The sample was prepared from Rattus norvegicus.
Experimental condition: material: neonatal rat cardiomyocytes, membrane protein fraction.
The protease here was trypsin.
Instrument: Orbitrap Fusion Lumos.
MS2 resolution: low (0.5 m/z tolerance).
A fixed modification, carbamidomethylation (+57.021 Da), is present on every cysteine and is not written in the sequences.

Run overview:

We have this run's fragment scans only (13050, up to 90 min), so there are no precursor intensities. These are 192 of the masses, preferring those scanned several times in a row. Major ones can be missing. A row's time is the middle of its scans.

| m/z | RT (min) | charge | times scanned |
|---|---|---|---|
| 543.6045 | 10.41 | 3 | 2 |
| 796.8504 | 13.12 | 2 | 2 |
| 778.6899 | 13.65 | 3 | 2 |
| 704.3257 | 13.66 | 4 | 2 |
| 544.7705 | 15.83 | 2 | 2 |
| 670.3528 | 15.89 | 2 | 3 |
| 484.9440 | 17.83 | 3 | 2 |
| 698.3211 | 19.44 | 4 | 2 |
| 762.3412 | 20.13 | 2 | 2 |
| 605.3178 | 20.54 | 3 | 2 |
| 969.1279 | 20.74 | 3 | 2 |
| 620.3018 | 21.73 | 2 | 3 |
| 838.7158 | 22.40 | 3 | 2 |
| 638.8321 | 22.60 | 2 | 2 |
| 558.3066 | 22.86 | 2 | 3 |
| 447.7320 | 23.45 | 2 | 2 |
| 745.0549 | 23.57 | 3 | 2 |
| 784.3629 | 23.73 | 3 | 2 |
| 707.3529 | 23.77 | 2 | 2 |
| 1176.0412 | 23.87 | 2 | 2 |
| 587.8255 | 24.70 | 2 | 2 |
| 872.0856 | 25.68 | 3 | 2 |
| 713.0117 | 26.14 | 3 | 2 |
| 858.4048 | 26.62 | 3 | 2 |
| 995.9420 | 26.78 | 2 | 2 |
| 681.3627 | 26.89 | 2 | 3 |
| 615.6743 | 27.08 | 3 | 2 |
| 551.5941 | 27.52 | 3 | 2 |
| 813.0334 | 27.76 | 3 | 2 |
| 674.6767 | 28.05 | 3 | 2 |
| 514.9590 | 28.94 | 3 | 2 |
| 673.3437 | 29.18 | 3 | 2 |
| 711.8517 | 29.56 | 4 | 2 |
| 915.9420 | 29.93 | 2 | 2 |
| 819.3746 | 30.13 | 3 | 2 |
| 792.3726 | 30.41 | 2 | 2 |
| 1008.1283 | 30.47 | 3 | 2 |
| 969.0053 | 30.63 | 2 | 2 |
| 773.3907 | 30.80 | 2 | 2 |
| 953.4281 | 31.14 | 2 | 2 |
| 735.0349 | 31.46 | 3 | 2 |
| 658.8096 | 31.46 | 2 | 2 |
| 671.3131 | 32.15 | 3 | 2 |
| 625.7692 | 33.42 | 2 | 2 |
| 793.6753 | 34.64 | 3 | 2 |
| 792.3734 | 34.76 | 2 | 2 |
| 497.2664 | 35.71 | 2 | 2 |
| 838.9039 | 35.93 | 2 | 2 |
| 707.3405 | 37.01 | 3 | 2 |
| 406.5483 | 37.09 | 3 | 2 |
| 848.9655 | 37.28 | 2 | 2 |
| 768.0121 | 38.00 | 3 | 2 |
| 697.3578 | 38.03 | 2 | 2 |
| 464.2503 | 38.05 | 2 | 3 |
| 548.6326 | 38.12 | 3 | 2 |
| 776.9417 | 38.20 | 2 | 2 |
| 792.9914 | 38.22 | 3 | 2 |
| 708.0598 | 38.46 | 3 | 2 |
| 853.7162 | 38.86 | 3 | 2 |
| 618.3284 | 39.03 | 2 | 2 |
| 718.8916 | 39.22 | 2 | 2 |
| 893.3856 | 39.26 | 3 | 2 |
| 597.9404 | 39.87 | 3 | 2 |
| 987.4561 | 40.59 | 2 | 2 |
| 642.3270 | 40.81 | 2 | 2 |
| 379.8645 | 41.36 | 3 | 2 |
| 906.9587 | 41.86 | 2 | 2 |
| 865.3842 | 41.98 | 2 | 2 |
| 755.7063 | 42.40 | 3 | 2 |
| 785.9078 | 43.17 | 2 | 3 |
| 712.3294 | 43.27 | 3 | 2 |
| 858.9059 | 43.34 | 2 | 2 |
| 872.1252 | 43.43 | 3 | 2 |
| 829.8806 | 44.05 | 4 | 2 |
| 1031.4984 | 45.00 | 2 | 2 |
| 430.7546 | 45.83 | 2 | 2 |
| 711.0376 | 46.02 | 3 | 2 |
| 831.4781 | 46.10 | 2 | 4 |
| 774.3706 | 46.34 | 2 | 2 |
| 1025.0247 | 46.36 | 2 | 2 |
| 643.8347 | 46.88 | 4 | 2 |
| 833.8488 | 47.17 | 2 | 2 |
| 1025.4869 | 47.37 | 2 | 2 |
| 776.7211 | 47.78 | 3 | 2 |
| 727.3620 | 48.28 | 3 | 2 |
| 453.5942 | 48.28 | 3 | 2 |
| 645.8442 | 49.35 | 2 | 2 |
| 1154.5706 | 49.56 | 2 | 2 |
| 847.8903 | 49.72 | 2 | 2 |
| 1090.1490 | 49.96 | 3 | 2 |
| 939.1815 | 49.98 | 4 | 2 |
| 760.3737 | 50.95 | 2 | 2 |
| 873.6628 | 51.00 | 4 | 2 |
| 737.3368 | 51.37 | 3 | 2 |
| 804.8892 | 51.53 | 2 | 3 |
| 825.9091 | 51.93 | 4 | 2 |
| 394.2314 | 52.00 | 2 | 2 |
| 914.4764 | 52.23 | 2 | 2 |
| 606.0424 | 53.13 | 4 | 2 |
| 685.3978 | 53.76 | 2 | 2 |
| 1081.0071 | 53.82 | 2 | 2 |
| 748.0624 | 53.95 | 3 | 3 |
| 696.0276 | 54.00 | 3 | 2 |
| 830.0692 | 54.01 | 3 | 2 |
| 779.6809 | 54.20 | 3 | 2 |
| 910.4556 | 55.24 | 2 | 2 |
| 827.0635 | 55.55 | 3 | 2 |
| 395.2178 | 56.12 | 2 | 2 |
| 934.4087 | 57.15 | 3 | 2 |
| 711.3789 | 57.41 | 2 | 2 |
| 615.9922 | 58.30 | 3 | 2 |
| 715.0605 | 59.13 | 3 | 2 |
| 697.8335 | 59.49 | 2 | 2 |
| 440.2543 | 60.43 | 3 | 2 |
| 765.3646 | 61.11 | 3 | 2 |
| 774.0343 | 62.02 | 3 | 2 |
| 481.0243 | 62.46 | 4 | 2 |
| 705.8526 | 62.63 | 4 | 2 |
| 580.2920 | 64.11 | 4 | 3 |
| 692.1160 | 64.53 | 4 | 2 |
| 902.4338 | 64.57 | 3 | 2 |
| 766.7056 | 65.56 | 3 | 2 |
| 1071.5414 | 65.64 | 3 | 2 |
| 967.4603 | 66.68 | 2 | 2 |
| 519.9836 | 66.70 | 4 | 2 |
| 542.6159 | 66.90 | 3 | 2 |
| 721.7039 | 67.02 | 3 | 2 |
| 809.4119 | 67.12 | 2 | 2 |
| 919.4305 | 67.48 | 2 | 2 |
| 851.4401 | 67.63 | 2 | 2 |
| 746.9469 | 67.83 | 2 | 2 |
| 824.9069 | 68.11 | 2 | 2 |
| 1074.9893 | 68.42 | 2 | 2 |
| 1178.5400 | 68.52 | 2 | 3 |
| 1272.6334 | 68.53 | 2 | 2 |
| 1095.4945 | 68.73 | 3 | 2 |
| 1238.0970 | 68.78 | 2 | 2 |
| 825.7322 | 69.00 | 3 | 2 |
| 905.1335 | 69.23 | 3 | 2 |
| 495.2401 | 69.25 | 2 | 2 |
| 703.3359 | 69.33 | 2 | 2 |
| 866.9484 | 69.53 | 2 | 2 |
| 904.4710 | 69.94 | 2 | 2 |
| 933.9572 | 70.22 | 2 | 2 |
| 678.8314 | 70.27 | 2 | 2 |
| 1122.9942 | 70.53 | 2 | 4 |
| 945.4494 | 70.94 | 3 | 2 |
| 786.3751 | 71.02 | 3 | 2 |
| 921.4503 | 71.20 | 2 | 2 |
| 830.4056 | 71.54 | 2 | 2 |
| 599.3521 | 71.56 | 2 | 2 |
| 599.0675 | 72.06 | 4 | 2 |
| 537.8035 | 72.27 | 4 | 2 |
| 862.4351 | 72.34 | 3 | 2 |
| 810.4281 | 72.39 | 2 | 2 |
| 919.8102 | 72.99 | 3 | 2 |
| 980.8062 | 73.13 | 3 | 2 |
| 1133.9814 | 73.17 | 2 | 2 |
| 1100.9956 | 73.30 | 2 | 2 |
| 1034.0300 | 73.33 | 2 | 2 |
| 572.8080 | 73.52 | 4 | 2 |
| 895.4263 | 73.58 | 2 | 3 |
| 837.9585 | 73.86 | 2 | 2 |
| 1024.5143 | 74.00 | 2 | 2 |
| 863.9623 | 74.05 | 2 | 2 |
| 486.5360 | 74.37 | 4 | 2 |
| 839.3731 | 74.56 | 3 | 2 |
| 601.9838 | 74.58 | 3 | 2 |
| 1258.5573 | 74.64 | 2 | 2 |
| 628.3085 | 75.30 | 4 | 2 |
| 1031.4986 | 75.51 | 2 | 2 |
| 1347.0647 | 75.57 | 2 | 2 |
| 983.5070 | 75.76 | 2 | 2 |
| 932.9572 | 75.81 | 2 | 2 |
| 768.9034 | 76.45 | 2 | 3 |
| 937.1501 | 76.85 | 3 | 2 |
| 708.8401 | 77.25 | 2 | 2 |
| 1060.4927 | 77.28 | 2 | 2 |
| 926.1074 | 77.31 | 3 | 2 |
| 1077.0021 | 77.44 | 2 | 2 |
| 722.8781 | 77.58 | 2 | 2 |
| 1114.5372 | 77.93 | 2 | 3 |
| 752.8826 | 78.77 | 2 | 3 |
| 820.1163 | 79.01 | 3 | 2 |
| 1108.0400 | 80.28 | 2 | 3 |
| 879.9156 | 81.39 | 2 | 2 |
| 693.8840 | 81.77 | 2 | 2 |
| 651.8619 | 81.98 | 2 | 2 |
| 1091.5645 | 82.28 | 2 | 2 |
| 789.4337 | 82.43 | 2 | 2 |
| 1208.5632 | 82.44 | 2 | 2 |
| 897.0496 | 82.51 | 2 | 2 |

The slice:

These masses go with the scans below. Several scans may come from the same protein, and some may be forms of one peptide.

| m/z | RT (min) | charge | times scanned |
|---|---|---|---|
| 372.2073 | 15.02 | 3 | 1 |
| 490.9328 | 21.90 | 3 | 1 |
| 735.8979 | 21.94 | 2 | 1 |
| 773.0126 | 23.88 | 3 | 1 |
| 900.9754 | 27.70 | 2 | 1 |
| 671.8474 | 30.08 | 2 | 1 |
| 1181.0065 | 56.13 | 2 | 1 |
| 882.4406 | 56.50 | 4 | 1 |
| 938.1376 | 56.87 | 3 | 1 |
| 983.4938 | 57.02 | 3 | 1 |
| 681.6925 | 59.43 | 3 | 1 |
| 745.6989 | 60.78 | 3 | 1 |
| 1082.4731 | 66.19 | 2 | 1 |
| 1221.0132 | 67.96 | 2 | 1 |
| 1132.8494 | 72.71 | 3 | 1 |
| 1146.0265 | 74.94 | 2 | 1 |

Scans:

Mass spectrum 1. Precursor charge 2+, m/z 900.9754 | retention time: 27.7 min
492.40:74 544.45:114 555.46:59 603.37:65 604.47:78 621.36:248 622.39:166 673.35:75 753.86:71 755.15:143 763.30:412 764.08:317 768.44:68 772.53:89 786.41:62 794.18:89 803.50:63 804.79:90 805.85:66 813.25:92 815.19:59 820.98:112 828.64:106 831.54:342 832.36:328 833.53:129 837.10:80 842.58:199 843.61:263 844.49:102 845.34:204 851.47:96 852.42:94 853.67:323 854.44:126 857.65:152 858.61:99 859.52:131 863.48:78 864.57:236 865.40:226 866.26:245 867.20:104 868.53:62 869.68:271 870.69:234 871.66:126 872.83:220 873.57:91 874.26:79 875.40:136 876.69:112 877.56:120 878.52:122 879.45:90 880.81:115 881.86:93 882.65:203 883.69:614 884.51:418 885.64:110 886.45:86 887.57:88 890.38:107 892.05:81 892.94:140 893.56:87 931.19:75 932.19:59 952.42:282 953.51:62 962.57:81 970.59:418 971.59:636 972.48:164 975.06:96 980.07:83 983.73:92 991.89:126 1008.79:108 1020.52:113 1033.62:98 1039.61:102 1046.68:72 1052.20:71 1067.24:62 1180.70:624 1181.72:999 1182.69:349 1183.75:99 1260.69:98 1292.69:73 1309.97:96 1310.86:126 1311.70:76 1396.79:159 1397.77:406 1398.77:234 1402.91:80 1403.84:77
Ranking:
* YLKSEPIPETNEGPVK	0.90
Annotated peaks: y11 at 1180.70; y9 at 970.59; y14²⁺ at 763.30; b7 at 831.54; b5 at 621.36; y13 at 1396.79; b9-H2O at 1039.61; y8 at 873.57; p-H2O²⁺ at 892.05; b5-NH3 at 604.47; b4 at 492.40; y12-NH3 at 1292.69; b5-H2O at 603.37; a7 at 803.50

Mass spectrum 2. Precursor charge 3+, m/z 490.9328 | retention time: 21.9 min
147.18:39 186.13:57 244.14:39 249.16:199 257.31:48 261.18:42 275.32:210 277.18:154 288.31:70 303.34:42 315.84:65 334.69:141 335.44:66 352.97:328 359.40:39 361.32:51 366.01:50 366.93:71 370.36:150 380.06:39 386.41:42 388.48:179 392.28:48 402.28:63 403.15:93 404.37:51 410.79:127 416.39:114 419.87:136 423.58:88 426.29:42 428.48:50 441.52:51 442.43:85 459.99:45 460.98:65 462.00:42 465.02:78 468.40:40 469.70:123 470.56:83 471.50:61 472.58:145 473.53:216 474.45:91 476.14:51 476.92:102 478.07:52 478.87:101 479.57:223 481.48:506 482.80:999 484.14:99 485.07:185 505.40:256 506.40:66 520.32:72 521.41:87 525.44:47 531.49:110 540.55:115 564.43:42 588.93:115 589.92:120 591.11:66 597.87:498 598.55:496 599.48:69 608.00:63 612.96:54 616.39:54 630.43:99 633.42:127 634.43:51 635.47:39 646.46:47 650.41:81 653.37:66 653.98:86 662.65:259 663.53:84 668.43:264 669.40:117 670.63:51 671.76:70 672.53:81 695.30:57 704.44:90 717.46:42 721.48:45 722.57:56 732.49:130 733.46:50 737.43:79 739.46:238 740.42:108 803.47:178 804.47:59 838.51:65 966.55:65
Ranking:
* FEDKIVAYTEKK	0.99
Annotated peaks: y10²⁺ at 597.87; y5 at 668.43; y11²⁺ at 662.65; y4 at 505.40; y6 at 739.46; y2 at 275.32; a2 at 249.16; p-H2O³⁺ at 485.07; b7 at 803.47; b2 at 277.18; y6²⁺ at 370.36; y7²⁺ at 419.87; b6 at 732.49; b5 at 633.42; y5 iso1 at 669.40; y9²⁺ at 540.55; y6 iso1 at 740.42; b8²⁺ at 484.14; y5-H2O at 650.41; b4 at 520.32; y4 iso1 at 506.40; y7 at 838.51; b8 at 966.55; b7²⁺ at 402.28; b7 iso1 at 804.47; b5-NH3 at 616.39; b5 iso1 at 634.43; b6 iso1 at 733.46; b3 at 392.28; y2-H2O at 257.31; y1 at 147.18

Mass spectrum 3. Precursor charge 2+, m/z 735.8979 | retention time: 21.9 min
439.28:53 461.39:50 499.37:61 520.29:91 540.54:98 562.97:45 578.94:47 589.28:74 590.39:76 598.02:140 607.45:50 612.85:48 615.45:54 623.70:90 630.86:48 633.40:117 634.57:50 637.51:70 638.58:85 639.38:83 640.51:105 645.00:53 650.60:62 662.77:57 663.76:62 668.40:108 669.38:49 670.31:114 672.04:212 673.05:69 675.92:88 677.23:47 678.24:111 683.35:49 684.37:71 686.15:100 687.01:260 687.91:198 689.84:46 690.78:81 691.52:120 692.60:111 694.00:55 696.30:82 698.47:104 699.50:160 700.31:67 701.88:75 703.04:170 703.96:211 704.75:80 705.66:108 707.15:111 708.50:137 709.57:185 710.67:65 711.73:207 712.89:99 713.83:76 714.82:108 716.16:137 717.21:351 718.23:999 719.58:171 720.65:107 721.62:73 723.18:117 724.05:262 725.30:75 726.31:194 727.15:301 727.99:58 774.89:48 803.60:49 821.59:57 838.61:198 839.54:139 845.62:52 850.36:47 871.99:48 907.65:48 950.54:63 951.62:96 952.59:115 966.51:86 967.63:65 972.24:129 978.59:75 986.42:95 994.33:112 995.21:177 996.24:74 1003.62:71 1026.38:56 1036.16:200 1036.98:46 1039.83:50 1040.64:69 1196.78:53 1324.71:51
The same neutral mass as scan 2, at another charge and at about the same time. Recurring here: scan 2's b4, b5, b7, b8, y5, y7, y9²⁺ and y10²⁺.
Ranking:
* FEDKIVAYTEKK	0.90
Annotated peaks: p-H2O²⁺ at 727.15; y7 at 838.61; y10²⁺ at 598.02; b5 at 633.40; y5 at 668.40; y9²⁺ at 540.54; y8 at 951.62; b4 at 520.29; b8 at 966.51; b8 iso1 at 967.63; b5-H2O at 615.45; b10 at 1196.78; b11 at 1324.71; b5 iso1 at 634.57; y5 iso1 at 669.38; b7 at 803.60

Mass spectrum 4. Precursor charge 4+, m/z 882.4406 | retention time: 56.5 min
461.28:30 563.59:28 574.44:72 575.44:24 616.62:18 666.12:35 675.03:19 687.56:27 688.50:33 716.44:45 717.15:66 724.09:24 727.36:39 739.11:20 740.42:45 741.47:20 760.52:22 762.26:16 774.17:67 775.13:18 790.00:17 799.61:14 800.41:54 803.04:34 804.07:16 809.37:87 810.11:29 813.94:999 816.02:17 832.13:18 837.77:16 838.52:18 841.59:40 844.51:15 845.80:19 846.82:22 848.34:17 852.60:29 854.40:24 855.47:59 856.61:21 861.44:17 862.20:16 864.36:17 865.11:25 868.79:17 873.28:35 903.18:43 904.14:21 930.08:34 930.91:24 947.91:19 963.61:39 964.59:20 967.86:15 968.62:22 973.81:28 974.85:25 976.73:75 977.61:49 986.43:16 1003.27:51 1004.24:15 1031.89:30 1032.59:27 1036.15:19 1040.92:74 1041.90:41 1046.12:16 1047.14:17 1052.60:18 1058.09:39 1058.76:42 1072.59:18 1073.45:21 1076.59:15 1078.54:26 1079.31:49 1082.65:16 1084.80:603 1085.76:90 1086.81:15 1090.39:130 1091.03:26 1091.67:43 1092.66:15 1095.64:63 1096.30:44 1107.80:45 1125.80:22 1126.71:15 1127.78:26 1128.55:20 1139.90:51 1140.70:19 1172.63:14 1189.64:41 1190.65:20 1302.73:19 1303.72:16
Ranking:
* FEPFSNKGQTLVVQFTVKHEQNIDCGGGYVK	0.99
Annotated peaks: y19²⁺ at 1090.39; y8 at 855.47; y7 at 740.42; y15²⁺ at 852.60; y8 iso1 at 856.61; y7 iso1 at 741.47

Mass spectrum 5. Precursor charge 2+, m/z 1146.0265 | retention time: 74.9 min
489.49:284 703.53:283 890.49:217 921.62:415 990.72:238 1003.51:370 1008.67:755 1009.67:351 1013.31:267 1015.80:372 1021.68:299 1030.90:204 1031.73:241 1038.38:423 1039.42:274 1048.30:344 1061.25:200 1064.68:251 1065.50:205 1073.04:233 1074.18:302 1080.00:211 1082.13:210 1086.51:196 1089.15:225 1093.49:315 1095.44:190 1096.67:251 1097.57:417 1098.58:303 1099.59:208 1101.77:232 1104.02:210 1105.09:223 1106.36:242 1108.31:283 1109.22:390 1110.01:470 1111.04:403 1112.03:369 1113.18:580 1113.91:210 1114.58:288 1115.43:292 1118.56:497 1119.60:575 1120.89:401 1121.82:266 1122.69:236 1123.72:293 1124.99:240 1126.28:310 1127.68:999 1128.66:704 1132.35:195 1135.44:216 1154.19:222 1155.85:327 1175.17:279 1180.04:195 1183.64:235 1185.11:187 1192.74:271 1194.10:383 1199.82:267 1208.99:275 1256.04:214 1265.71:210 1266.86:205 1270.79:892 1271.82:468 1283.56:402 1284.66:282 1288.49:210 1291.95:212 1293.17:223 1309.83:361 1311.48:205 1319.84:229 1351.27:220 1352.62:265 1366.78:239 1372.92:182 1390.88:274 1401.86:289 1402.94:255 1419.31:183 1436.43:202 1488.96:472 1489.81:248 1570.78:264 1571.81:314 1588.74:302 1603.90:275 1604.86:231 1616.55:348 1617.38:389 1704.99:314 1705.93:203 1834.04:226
Ranking:
* SQIEETDSMDFSSMTLTQIK	0.99
Annotated peaks: y11 at 1270.79; y9 at 1008.67; b10-H2O at 1118.56; y13 at 1488.96; y11 iso1 at 1271.82; y8 at 921.62; b11 at 1283.56; b9-H2O at 1003.51; y9 iso1 at 1009.67; y10 at 1155.85; y15 at 1704.99; b14-H2O iso1 at 1571.81; b14 at 1588.74; y12 at 1401.86; y4 at 489.49; y6 at 703.53; b11 iso1 at 1284.66; y14 at 1603.90; b12-H2O at 1352.62; b14-H2O at 1570.78; y12 iso1 at 1402.94; y13 iso1 at 1489.81; y14 iso1 at 1604.86; y16 at 1834.04; b8 at 890.49; y15 iso1 at 1705.93

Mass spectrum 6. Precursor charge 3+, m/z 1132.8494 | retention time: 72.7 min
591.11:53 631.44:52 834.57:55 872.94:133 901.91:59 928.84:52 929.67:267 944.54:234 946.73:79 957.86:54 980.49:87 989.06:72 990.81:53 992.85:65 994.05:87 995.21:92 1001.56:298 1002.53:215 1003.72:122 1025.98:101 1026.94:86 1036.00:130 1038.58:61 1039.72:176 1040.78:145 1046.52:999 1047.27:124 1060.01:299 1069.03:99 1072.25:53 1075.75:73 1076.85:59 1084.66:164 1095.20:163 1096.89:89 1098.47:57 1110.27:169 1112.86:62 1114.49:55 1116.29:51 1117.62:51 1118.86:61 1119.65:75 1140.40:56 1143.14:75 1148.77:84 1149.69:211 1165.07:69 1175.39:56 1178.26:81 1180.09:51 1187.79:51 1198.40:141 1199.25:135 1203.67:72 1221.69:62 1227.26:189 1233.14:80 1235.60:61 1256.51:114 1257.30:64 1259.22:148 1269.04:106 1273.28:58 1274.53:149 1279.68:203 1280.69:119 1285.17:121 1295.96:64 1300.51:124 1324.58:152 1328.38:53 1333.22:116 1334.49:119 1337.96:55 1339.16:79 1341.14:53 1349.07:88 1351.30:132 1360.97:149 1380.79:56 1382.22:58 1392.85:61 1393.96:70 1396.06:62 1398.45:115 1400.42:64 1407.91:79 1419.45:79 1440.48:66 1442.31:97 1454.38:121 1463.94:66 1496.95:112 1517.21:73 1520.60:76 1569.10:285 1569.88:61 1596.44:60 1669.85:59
Ranking:
* LFPGGLDQKDMHGDSEYNIMFGPDICGPGTK	0.90
Annotated peaks: y29³⁺ at 1046.52; y10 at 1001.56; y29²⁺ at 1569.10; y9 at 944.54; y10 iso1 at 1002.53; y12 at 1279.68; b22²⁺ at 1227.26; y26-H2O²⁺ at 1454.38; y23²⁺ at 1285.17; y12 iso1 at 1280.69; b24²⁺ at 1333.22; y24²⁺ at 1349.07; b26³⁺ at 980.49; b18-H2O²⁺ at 994.05; y11 at 1148.77; y13 at 1392.85; y15 at 1669.85

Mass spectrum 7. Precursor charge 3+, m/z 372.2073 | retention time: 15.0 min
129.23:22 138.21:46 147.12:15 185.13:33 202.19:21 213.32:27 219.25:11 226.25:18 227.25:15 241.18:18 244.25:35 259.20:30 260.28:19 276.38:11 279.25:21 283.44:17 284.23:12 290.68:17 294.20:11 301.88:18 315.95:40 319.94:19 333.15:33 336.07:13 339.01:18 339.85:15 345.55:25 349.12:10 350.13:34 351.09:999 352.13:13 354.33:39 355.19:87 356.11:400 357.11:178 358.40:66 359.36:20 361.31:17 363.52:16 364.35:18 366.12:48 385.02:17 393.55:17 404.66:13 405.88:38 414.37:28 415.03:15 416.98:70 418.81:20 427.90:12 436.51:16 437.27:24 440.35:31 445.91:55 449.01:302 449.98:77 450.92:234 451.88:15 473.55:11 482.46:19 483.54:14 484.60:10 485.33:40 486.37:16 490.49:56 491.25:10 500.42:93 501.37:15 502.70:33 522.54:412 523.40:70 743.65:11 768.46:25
Ranking:
* GEKVSEAGIPK	0.85
* none of these	0.15
Annotated peaks: b7²⁺ or y7²⁺ at 351.09; y5 at 485.33; y2 at 244.25; y5 iso1 at 486.37

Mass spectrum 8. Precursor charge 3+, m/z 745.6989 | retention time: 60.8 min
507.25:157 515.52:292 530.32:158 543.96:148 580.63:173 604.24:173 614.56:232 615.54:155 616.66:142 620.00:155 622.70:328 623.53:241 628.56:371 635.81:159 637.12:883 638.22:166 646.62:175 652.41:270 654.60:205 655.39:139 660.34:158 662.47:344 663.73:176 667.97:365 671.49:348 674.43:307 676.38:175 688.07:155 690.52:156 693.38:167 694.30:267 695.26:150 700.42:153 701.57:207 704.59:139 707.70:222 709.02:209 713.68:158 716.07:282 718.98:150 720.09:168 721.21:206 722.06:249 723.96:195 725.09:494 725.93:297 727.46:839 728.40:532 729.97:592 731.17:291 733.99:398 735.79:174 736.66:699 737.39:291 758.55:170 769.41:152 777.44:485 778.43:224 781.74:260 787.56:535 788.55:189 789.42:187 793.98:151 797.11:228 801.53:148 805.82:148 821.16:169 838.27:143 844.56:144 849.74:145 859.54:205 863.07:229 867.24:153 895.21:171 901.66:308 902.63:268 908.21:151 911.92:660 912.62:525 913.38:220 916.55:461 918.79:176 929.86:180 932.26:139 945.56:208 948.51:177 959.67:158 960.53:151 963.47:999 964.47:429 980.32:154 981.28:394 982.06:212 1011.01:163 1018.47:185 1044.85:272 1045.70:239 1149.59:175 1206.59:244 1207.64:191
Ranking:
* LRQYLLNQGWWDEEQEK	0.99
Annotated peaks: y7 at 963.47; b10²⁺ at 637.12; b11²⁺ at 729.97; b6 or b12²⁺ at 787.56; y11²⁺ at 725.09; y6 at 777.44; b14²⁺ at 916.55; y7 iso1 at 964.47; y10²⁺ at 667.97; y5 at 662.47; b7 at 901.66; b5 at 674.43; b8²⁺ at 515.52; y9 at 1206.59; y6 iso1 at 778.43; y9 iso1 at 1207.64; y8 at 1149.59; b9²⁺ at 543.96; y13²⁺ at 838.27

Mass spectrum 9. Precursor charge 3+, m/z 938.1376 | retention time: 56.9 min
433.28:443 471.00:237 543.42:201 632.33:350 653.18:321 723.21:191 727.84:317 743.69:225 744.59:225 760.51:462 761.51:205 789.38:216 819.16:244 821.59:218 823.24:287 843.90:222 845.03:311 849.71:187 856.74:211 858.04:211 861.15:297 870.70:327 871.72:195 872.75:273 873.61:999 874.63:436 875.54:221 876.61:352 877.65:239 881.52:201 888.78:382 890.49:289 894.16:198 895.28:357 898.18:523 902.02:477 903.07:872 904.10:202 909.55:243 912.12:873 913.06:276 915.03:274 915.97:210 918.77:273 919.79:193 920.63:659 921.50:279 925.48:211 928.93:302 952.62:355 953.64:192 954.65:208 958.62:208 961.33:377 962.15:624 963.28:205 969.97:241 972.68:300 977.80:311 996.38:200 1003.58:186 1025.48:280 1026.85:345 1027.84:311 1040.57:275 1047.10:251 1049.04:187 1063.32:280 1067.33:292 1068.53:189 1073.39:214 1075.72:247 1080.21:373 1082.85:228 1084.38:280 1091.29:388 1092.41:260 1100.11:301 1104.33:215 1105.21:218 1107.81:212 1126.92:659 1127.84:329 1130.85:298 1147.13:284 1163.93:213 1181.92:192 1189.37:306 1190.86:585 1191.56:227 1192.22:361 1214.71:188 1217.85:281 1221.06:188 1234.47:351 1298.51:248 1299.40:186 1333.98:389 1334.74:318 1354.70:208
Ranking:
* SVLSQAEEATVGHTEEATVIQAQSQAK	0.99
Annotated peaks: y8 at 873.61; b22²⁺ at 1126.92; b23²⁺ at 1190.86; y7 at 760.51; y4 at 433.28; y8 iso1 at 874.63; b26²⁺ at 1333.98; b21²⁺ at 1091.29; b24²⁺ at 1234.47; y6 at 632.33; b17²⁺ at 870.70; y9 at 972.68; b25²⁺ at 1298.51; y7 iso1 at 761.51; y16²⁺ at 849.71

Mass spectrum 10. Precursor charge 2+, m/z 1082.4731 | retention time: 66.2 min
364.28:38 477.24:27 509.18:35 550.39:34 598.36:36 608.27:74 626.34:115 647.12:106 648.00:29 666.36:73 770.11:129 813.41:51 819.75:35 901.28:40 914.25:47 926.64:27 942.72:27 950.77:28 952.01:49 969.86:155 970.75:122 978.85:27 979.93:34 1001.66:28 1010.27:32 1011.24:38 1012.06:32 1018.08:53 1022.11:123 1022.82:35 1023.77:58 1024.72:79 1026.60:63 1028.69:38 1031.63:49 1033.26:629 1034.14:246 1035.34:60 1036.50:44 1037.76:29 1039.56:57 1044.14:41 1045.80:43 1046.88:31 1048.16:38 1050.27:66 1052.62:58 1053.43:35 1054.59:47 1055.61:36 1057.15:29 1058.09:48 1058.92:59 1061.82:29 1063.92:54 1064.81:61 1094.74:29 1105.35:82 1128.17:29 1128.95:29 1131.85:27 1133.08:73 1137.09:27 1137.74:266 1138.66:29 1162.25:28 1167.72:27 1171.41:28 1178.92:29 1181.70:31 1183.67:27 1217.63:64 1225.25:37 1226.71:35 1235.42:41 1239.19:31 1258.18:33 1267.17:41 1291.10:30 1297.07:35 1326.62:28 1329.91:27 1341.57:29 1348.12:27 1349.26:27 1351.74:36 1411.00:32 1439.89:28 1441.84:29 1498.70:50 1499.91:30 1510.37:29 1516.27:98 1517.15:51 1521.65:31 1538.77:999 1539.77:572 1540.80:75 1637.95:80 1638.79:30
Ranking:
* MMTYVPEEEQLFSSQGCK	0.99
Annotated peaks: y13 at 1538.77; y13 iso1 at 1539.77; y13²⁺ at 770.11; b5 at 626.34; y14 at 1637.95; b5-H2O at 608.27; y6 at 666.36; y7 at 813.41; b12 at 1498.70; y9 at 1054.59; a5 at 598.36; y9 iso1 at 1055.61; b11 at 1351.74; b4-H2O at 509.18; y14 iso1 at 1638.79; y12 at 1441.84; y10 at 1183.67; y8 at 926.64

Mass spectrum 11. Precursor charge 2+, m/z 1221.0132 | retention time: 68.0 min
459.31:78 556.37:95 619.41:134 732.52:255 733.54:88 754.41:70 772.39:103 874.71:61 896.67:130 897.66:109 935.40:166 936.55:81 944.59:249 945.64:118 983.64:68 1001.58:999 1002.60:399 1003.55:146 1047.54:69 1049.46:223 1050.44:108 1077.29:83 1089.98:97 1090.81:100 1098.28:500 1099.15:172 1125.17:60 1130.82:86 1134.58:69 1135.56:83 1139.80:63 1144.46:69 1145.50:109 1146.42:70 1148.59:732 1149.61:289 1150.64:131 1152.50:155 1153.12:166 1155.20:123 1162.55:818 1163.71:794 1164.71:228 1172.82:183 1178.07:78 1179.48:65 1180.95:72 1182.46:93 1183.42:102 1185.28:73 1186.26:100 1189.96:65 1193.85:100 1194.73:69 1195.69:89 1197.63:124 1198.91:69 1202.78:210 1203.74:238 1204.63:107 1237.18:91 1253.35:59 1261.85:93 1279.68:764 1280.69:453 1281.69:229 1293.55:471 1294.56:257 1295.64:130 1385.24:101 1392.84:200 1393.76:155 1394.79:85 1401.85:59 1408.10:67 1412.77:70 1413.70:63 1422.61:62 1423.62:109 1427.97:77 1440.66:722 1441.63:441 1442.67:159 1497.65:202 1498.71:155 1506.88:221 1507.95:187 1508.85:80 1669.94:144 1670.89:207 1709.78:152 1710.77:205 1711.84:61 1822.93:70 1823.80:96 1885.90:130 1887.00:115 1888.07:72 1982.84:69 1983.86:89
Relative to scan 6, this peptide measures about 955.51 Da lighter. Recurring here: that scan's y9, y10, y11, y12, y13 and y15.
Ranking:
* DMHGDSEYNIMFGPDICGPGTK	0.99
Annotated peaks: y10 at 1001.58; b10 at 1162.55; y12 at 1279.68; y11 at 1148.59; b12 at 1440.66; y20²⁺ at 1098.28; b11 at 1293.55; y12 iso1 at 1280.69; b12 iso1 at 1441.63; y10 iso1 at 1002.60; y11 iso1 at 1149.61; b11 iso1 at 1294.56; y7 at 732.52; y9 at 944.59; b9 at 1049.46; y14 at 1506.88; b13 at 1497.65; y13 at 1392.84; y14 iso1 at 1507.95; b8 at 935.40; b13 iso1 at 1498.71; y13 iso1 at 1393.76; b15 at 1709.78; y15 at 1669.94; y6 at 619.41; y17 at 1885.90; y9 iso1 at 945.64; y17 iso1 at 1887.00; b10-NH3 at 1145.50; b12-NH3 at 1423.62; b9 iso1 at 1050.44; b7 at 772.39; b16 iso1 at 1823.80; b5 at 556.37; b17 iso1 at 1983.86; y7 iso1 at 733.54; b8 iso1 at 936.55; y5 at 459.31; b10-NH3 iso1 at 1146.42; b7-H2O at 754.41; b16 at 1822.93; a10 at 1134.58; b10-H2O at 1144.46; b17 at 1982.84; y10-H2O at 983.64; b12-H2O at 1422.61

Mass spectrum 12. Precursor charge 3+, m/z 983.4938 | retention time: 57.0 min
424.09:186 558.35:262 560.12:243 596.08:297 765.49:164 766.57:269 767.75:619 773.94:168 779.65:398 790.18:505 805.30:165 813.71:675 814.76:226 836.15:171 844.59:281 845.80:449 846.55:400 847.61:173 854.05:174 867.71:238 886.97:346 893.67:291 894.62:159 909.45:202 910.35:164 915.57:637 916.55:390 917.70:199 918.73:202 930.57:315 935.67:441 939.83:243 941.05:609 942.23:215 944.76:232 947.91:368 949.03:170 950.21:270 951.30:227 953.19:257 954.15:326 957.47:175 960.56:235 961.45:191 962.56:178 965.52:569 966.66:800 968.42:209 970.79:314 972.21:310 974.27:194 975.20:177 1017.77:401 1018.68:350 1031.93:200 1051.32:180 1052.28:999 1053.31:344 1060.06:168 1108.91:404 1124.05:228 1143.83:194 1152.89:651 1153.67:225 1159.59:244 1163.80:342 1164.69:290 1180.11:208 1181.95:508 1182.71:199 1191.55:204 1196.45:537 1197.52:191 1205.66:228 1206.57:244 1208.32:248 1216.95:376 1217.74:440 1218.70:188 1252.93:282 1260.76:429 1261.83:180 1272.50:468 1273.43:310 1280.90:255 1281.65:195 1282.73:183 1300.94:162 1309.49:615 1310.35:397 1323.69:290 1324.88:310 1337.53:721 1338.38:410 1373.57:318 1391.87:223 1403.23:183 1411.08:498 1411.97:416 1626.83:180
Ranking:
* KFIQESIFGLCPHMTEDNKDLIQGK	0.99
Annotated peaks: y18²⁺ at 1052.28; y23²⁺ at 1337.53; y14²⁺ at 813.71; y8 at 915.57; b22²⁺ at 1309.49; b20²⁺ at 1196.45; y24²⁺ at 1411.08; y11 at 1260.76; y19²⁺ at 1108.91; b17²⁺ at 1017.77; b7 at 846.55; b13²⁺ at 779.65; y8 iso1 at 916.55; y21²⁺ at 1216.95; b10 at 1163.80; b23²⁺ at 1373.57; y15²⁺ at 893.67; b10 iso1 at 1164.69; b11 at 1323.69; b21²⁺ at 1252.93; y16²⁺ at 950.21; y5 at 558.35; y22²⁺ at 1280.90; y10 at 1159.59; y12 at 1391.87; b7²⁺ at 424.09; y11 iso1 at 1261.83; b7 iso1 at 847.61

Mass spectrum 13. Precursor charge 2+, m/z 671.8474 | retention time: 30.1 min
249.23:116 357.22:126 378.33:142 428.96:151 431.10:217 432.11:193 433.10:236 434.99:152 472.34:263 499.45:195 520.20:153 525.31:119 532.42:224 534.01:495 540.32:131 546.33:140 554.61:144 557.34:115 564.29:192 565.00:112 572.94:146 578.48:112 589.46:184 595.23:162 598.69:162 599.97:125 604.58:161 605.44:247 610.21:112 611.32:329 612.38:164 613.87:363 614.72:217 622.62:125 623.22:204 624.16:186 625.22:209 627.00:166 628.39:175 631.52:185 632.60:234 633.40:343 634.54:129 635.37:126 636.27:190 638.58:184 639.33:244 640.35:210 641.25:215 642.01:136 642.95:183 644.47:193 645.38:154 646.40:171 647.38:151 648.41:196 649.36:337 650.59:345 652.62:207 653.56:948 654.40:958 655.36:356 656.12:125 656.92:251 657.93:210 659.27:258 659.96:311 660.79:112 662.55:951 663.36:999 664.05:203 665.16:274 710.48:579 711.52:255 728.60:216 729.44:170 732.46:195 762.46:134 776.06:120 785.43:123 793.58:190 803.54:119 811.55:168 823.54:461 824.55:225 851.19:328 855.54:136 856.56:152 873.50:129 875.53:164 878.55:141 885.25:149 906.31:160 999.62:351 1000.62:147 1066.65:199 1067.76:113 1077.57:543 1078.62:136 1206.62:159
Against scan 2, the neutral mass is about 128.10 Da lighter. Recurring here: that scan's b4, b5, b6 and b7. Shifted by that mass, divided by the ion's charge: scan 2's y5 to 540.32 (y4 here), y6 to 611.32 (y5 here), y7 to 710.48 (y6 here), y10²⁺ to 534.01 (y9²⁺ here).
Ranking:
* FEDKIVAYTEK	0.99
Annotated peaks: p-H2O²⁺ at 662.55; y6 at 710.48; y9²⁺ at 534.01; y7 at 823.54; b5 at 633.40; y5 at 611.32; y6 iso1 at 711.52; y7 iso1 at 824.55; y9 at 1066.65; b6 at 732.46; y5 iso1 at 612.38; b4 at 520.20; y4 at 540.32; b5 iso1 at 634.54; b7-H2O at 785.43; b7 at 803.54; a2 at 249.23; y9 iso1 at 1067.76

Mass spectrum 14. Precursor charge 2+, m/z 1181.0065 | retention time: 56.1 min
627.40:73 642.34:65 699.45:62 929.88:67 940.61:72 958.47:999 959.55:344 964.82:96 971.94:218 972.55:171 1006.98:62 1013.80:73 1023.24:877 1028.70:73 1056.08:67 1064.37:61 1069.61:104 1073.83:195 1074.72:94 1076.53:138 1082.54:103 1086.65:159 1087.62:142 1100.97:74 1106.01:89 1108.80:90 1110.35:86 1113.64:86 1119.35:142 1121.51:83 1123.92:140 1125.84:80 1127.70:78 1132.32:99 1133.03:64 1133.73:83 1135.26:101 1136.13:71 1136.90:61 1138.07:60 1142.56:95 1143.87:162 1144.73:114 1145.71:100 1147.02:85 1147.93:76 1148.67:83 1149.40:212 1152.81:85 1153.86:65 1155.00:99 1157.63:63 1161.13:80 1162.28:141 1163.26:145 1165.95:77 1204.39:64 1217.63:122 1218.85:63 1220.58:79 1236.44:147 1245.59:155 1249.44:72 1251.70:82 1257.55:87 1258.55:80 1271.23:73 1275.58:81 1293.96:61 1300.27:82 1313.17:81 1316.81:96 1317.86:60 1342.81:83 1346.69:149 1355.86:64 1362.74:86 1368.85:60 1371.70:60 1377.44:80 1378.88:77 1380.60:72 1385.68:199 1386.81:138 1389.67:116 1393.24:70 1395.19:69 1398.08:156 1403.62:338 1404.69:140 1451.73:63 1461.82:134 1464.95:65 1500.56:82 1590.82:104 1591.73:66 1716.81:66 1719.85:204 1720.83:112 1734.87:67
Ranking:
* SGATPDIEEDEMQPYASYTEK	0.99
Annotated peaks: y8 at 958.47; y17²⁺ at 1023.24; y8 iso1 at 959.55; b13 at 1403.62; y14 at 1719.85; b13-H2O at 1385.68; y18²⁺ at 1073.83; y9 at 1086.65; y11 at 1346.69; b13 iso1 at 1404.69; b13-H2O iso1 at 1386.81; y12 at 1461.82; y10 at 1217.63; y14 iso1 at 1720.83; y13 at 1590.82; y9-NH3 at 1069.61; b12-H2O at 1257.55; b12 at 1275.58; b12-H2O iso1 at 1258.55; y5 at 627.40; y8-H2O at 940.61; b16 at 1734.87; b16-H2O at 1716.81; y13 iso1 at 1591.73; b7 at 642.34

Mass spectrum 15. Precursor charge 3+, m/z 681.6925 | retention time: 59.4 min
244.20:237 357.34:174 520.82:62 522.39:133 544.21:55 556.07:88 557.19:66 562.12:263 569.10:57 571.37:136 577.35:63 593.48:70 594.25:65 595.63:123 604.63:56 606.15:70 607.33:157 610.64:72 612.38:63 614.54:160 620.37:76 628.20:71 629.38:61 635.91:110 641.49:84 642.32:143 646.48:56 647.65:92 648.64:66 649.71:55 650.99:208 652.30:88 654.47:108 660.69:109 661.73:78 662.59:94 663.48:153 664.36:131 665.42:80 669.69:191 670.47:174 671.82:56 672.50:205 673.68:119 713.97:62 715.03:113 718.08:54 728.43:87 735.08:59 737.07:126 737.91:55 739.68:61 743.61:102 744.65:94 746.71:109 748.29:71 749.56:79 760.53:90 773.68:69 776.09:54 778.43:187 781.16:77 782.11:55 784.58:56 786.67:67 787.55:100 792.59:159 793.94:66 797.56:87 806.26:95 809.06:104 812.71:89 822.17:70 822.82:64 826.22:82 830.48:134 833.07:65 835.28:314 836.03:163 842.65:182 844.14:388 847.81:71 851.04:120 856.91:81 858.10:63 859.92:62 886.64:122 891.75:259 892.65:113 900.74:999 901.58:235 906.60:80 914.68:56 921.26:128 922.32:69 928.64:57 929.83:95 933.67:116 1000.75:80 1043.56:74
Ranking:
* DQQKDAEVEGLSATTLLPK	0.99
Annotated peaks: y17²⁺ or b17²⁺ at 900.74; b16²⁺ at 844.14; b16-H2O²⁺ at 835.28; y2 or b2 at 244.20; b12²⁺ at 650.99; y6 at 672.50; y3 at 357.34; b11²⁺ at 607.33; y5 at 571.37; y8 at 830.48; b9²⁺ at 522.39; b14²⁺ at 737.07; y6 iso1 at 673.68; y14²⁺ at 715.03; y6-H2O at 654.47; y7 at 743.61; b15²⁺ at 787.55; y10 at 1000.75; b9 at 1043.56

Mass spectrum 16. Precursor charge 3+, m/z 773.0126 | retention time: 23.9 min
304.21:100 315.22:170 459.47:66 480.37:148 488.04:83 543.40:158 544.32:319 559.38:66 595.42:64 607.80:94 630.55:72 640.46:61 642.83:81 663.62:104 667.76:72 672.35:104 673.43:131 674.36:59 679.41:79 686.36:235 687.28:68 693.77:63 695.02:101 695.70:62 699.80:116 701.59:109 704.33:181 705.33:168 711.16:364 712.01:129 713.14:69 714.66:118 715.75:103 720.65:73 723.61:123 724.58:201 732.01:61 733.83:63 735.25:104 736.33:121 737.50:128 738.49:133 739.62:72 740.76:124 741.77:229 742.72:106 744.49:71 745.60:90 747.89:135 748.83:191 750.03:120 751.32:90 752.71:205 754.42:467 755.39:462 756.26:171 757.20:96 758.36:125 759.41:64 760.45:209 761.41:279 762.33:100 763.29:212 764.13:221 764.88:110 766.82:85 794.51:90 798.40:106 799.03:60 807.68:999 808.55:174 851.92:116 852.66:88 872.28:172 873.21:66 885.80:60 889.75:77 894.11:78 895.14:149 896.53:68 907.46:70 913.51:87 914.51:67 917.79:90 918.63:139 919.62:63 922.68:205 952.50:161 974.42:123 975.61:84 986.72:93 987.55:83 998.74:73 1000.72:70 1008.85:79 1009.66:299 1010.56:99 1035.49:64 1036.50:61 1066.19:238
Ranking:
* DTEQTEPEQREPTPYPDER	0.99
Annotated peaks: y13²⁺ at 807.68; y15²⁺ at 922.68; b6 at 704.33; y8 at 974.42; b11²⁺ at 672.35; y2 at 304.21; b10²⁺ at 607.80; y16²⁺ at 986.72; y8 iso1 at 975.61; y5 at 679.41; y10²⁺ at 630.55

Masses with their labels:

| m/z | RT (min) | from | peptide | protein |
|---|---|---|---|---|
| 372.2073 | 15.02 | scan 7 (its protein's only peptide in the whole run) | GEKVSEAGIPK | Plce1 (rests on one peptide) |
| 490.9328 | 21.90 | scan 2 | FEDKIVAYTEKK | Pdia3 |
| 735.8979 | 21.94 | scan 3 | FEDKIVAYTEKK | Pdia3 |
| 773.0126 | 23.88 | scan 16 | DTEQTEPEQREPTPYPDER | Map1a |
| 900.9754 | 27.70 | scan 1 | YLKSEPIPETNEGPVK | Pdia3 |
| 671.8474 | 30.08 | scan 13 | FEDKIVAYTEK | Pdia3 |
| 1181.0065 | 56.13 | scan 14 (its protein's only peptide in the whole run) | SGATPDIEEDEMQPYASYTEK | Cd200r1 (rests on one peptide) |
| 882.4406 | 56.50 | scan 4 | FEPFSNKGQTLVVQFTVKHEQNIDCGGGYVK | Calr |
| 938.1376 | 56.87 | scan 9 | SVLSQAEEATVGHTEEATVIQAQSQAK | Akap5 |
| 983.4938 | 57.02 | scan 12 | KFIQESIFGLCPHMTEDNKDLIQGK | Pdia3 |
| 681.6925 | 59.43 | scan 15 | DQQKDAEVEGLSATTLLPK | Rabac1 |
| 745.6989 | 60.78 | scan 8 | LRQYLLNQGWWDEEQEK | Bckdha |
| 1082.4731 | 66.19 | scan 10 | MMTYVPEEEQLFSSQGCK | Tor3a |
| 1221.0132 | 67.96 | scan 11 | DMHGDSEYNIMFGPDICGPGTK | Calr |
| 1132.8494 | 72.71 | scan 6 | LFPGGLDQKDMHGDSEYNIMFGPDICGPGTK | Calr |
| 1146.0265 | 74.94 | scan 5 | SQIEETDSMDFSSMTLTQIK | Hip1 |

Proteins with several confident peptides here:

- Scans 1, 2, 3, 12 and 13: 4 peptides of Protein disulfide-isomerase A3 (Pdia3, P11598). These scans cover residues 215-226, 234-258 and 364-379 of its 505 residues.
- Scans 4, 6 and 11: 3 peptides of Calreticulin (Calr, P18418). These scans cover residues 81-142 of its 416 residues.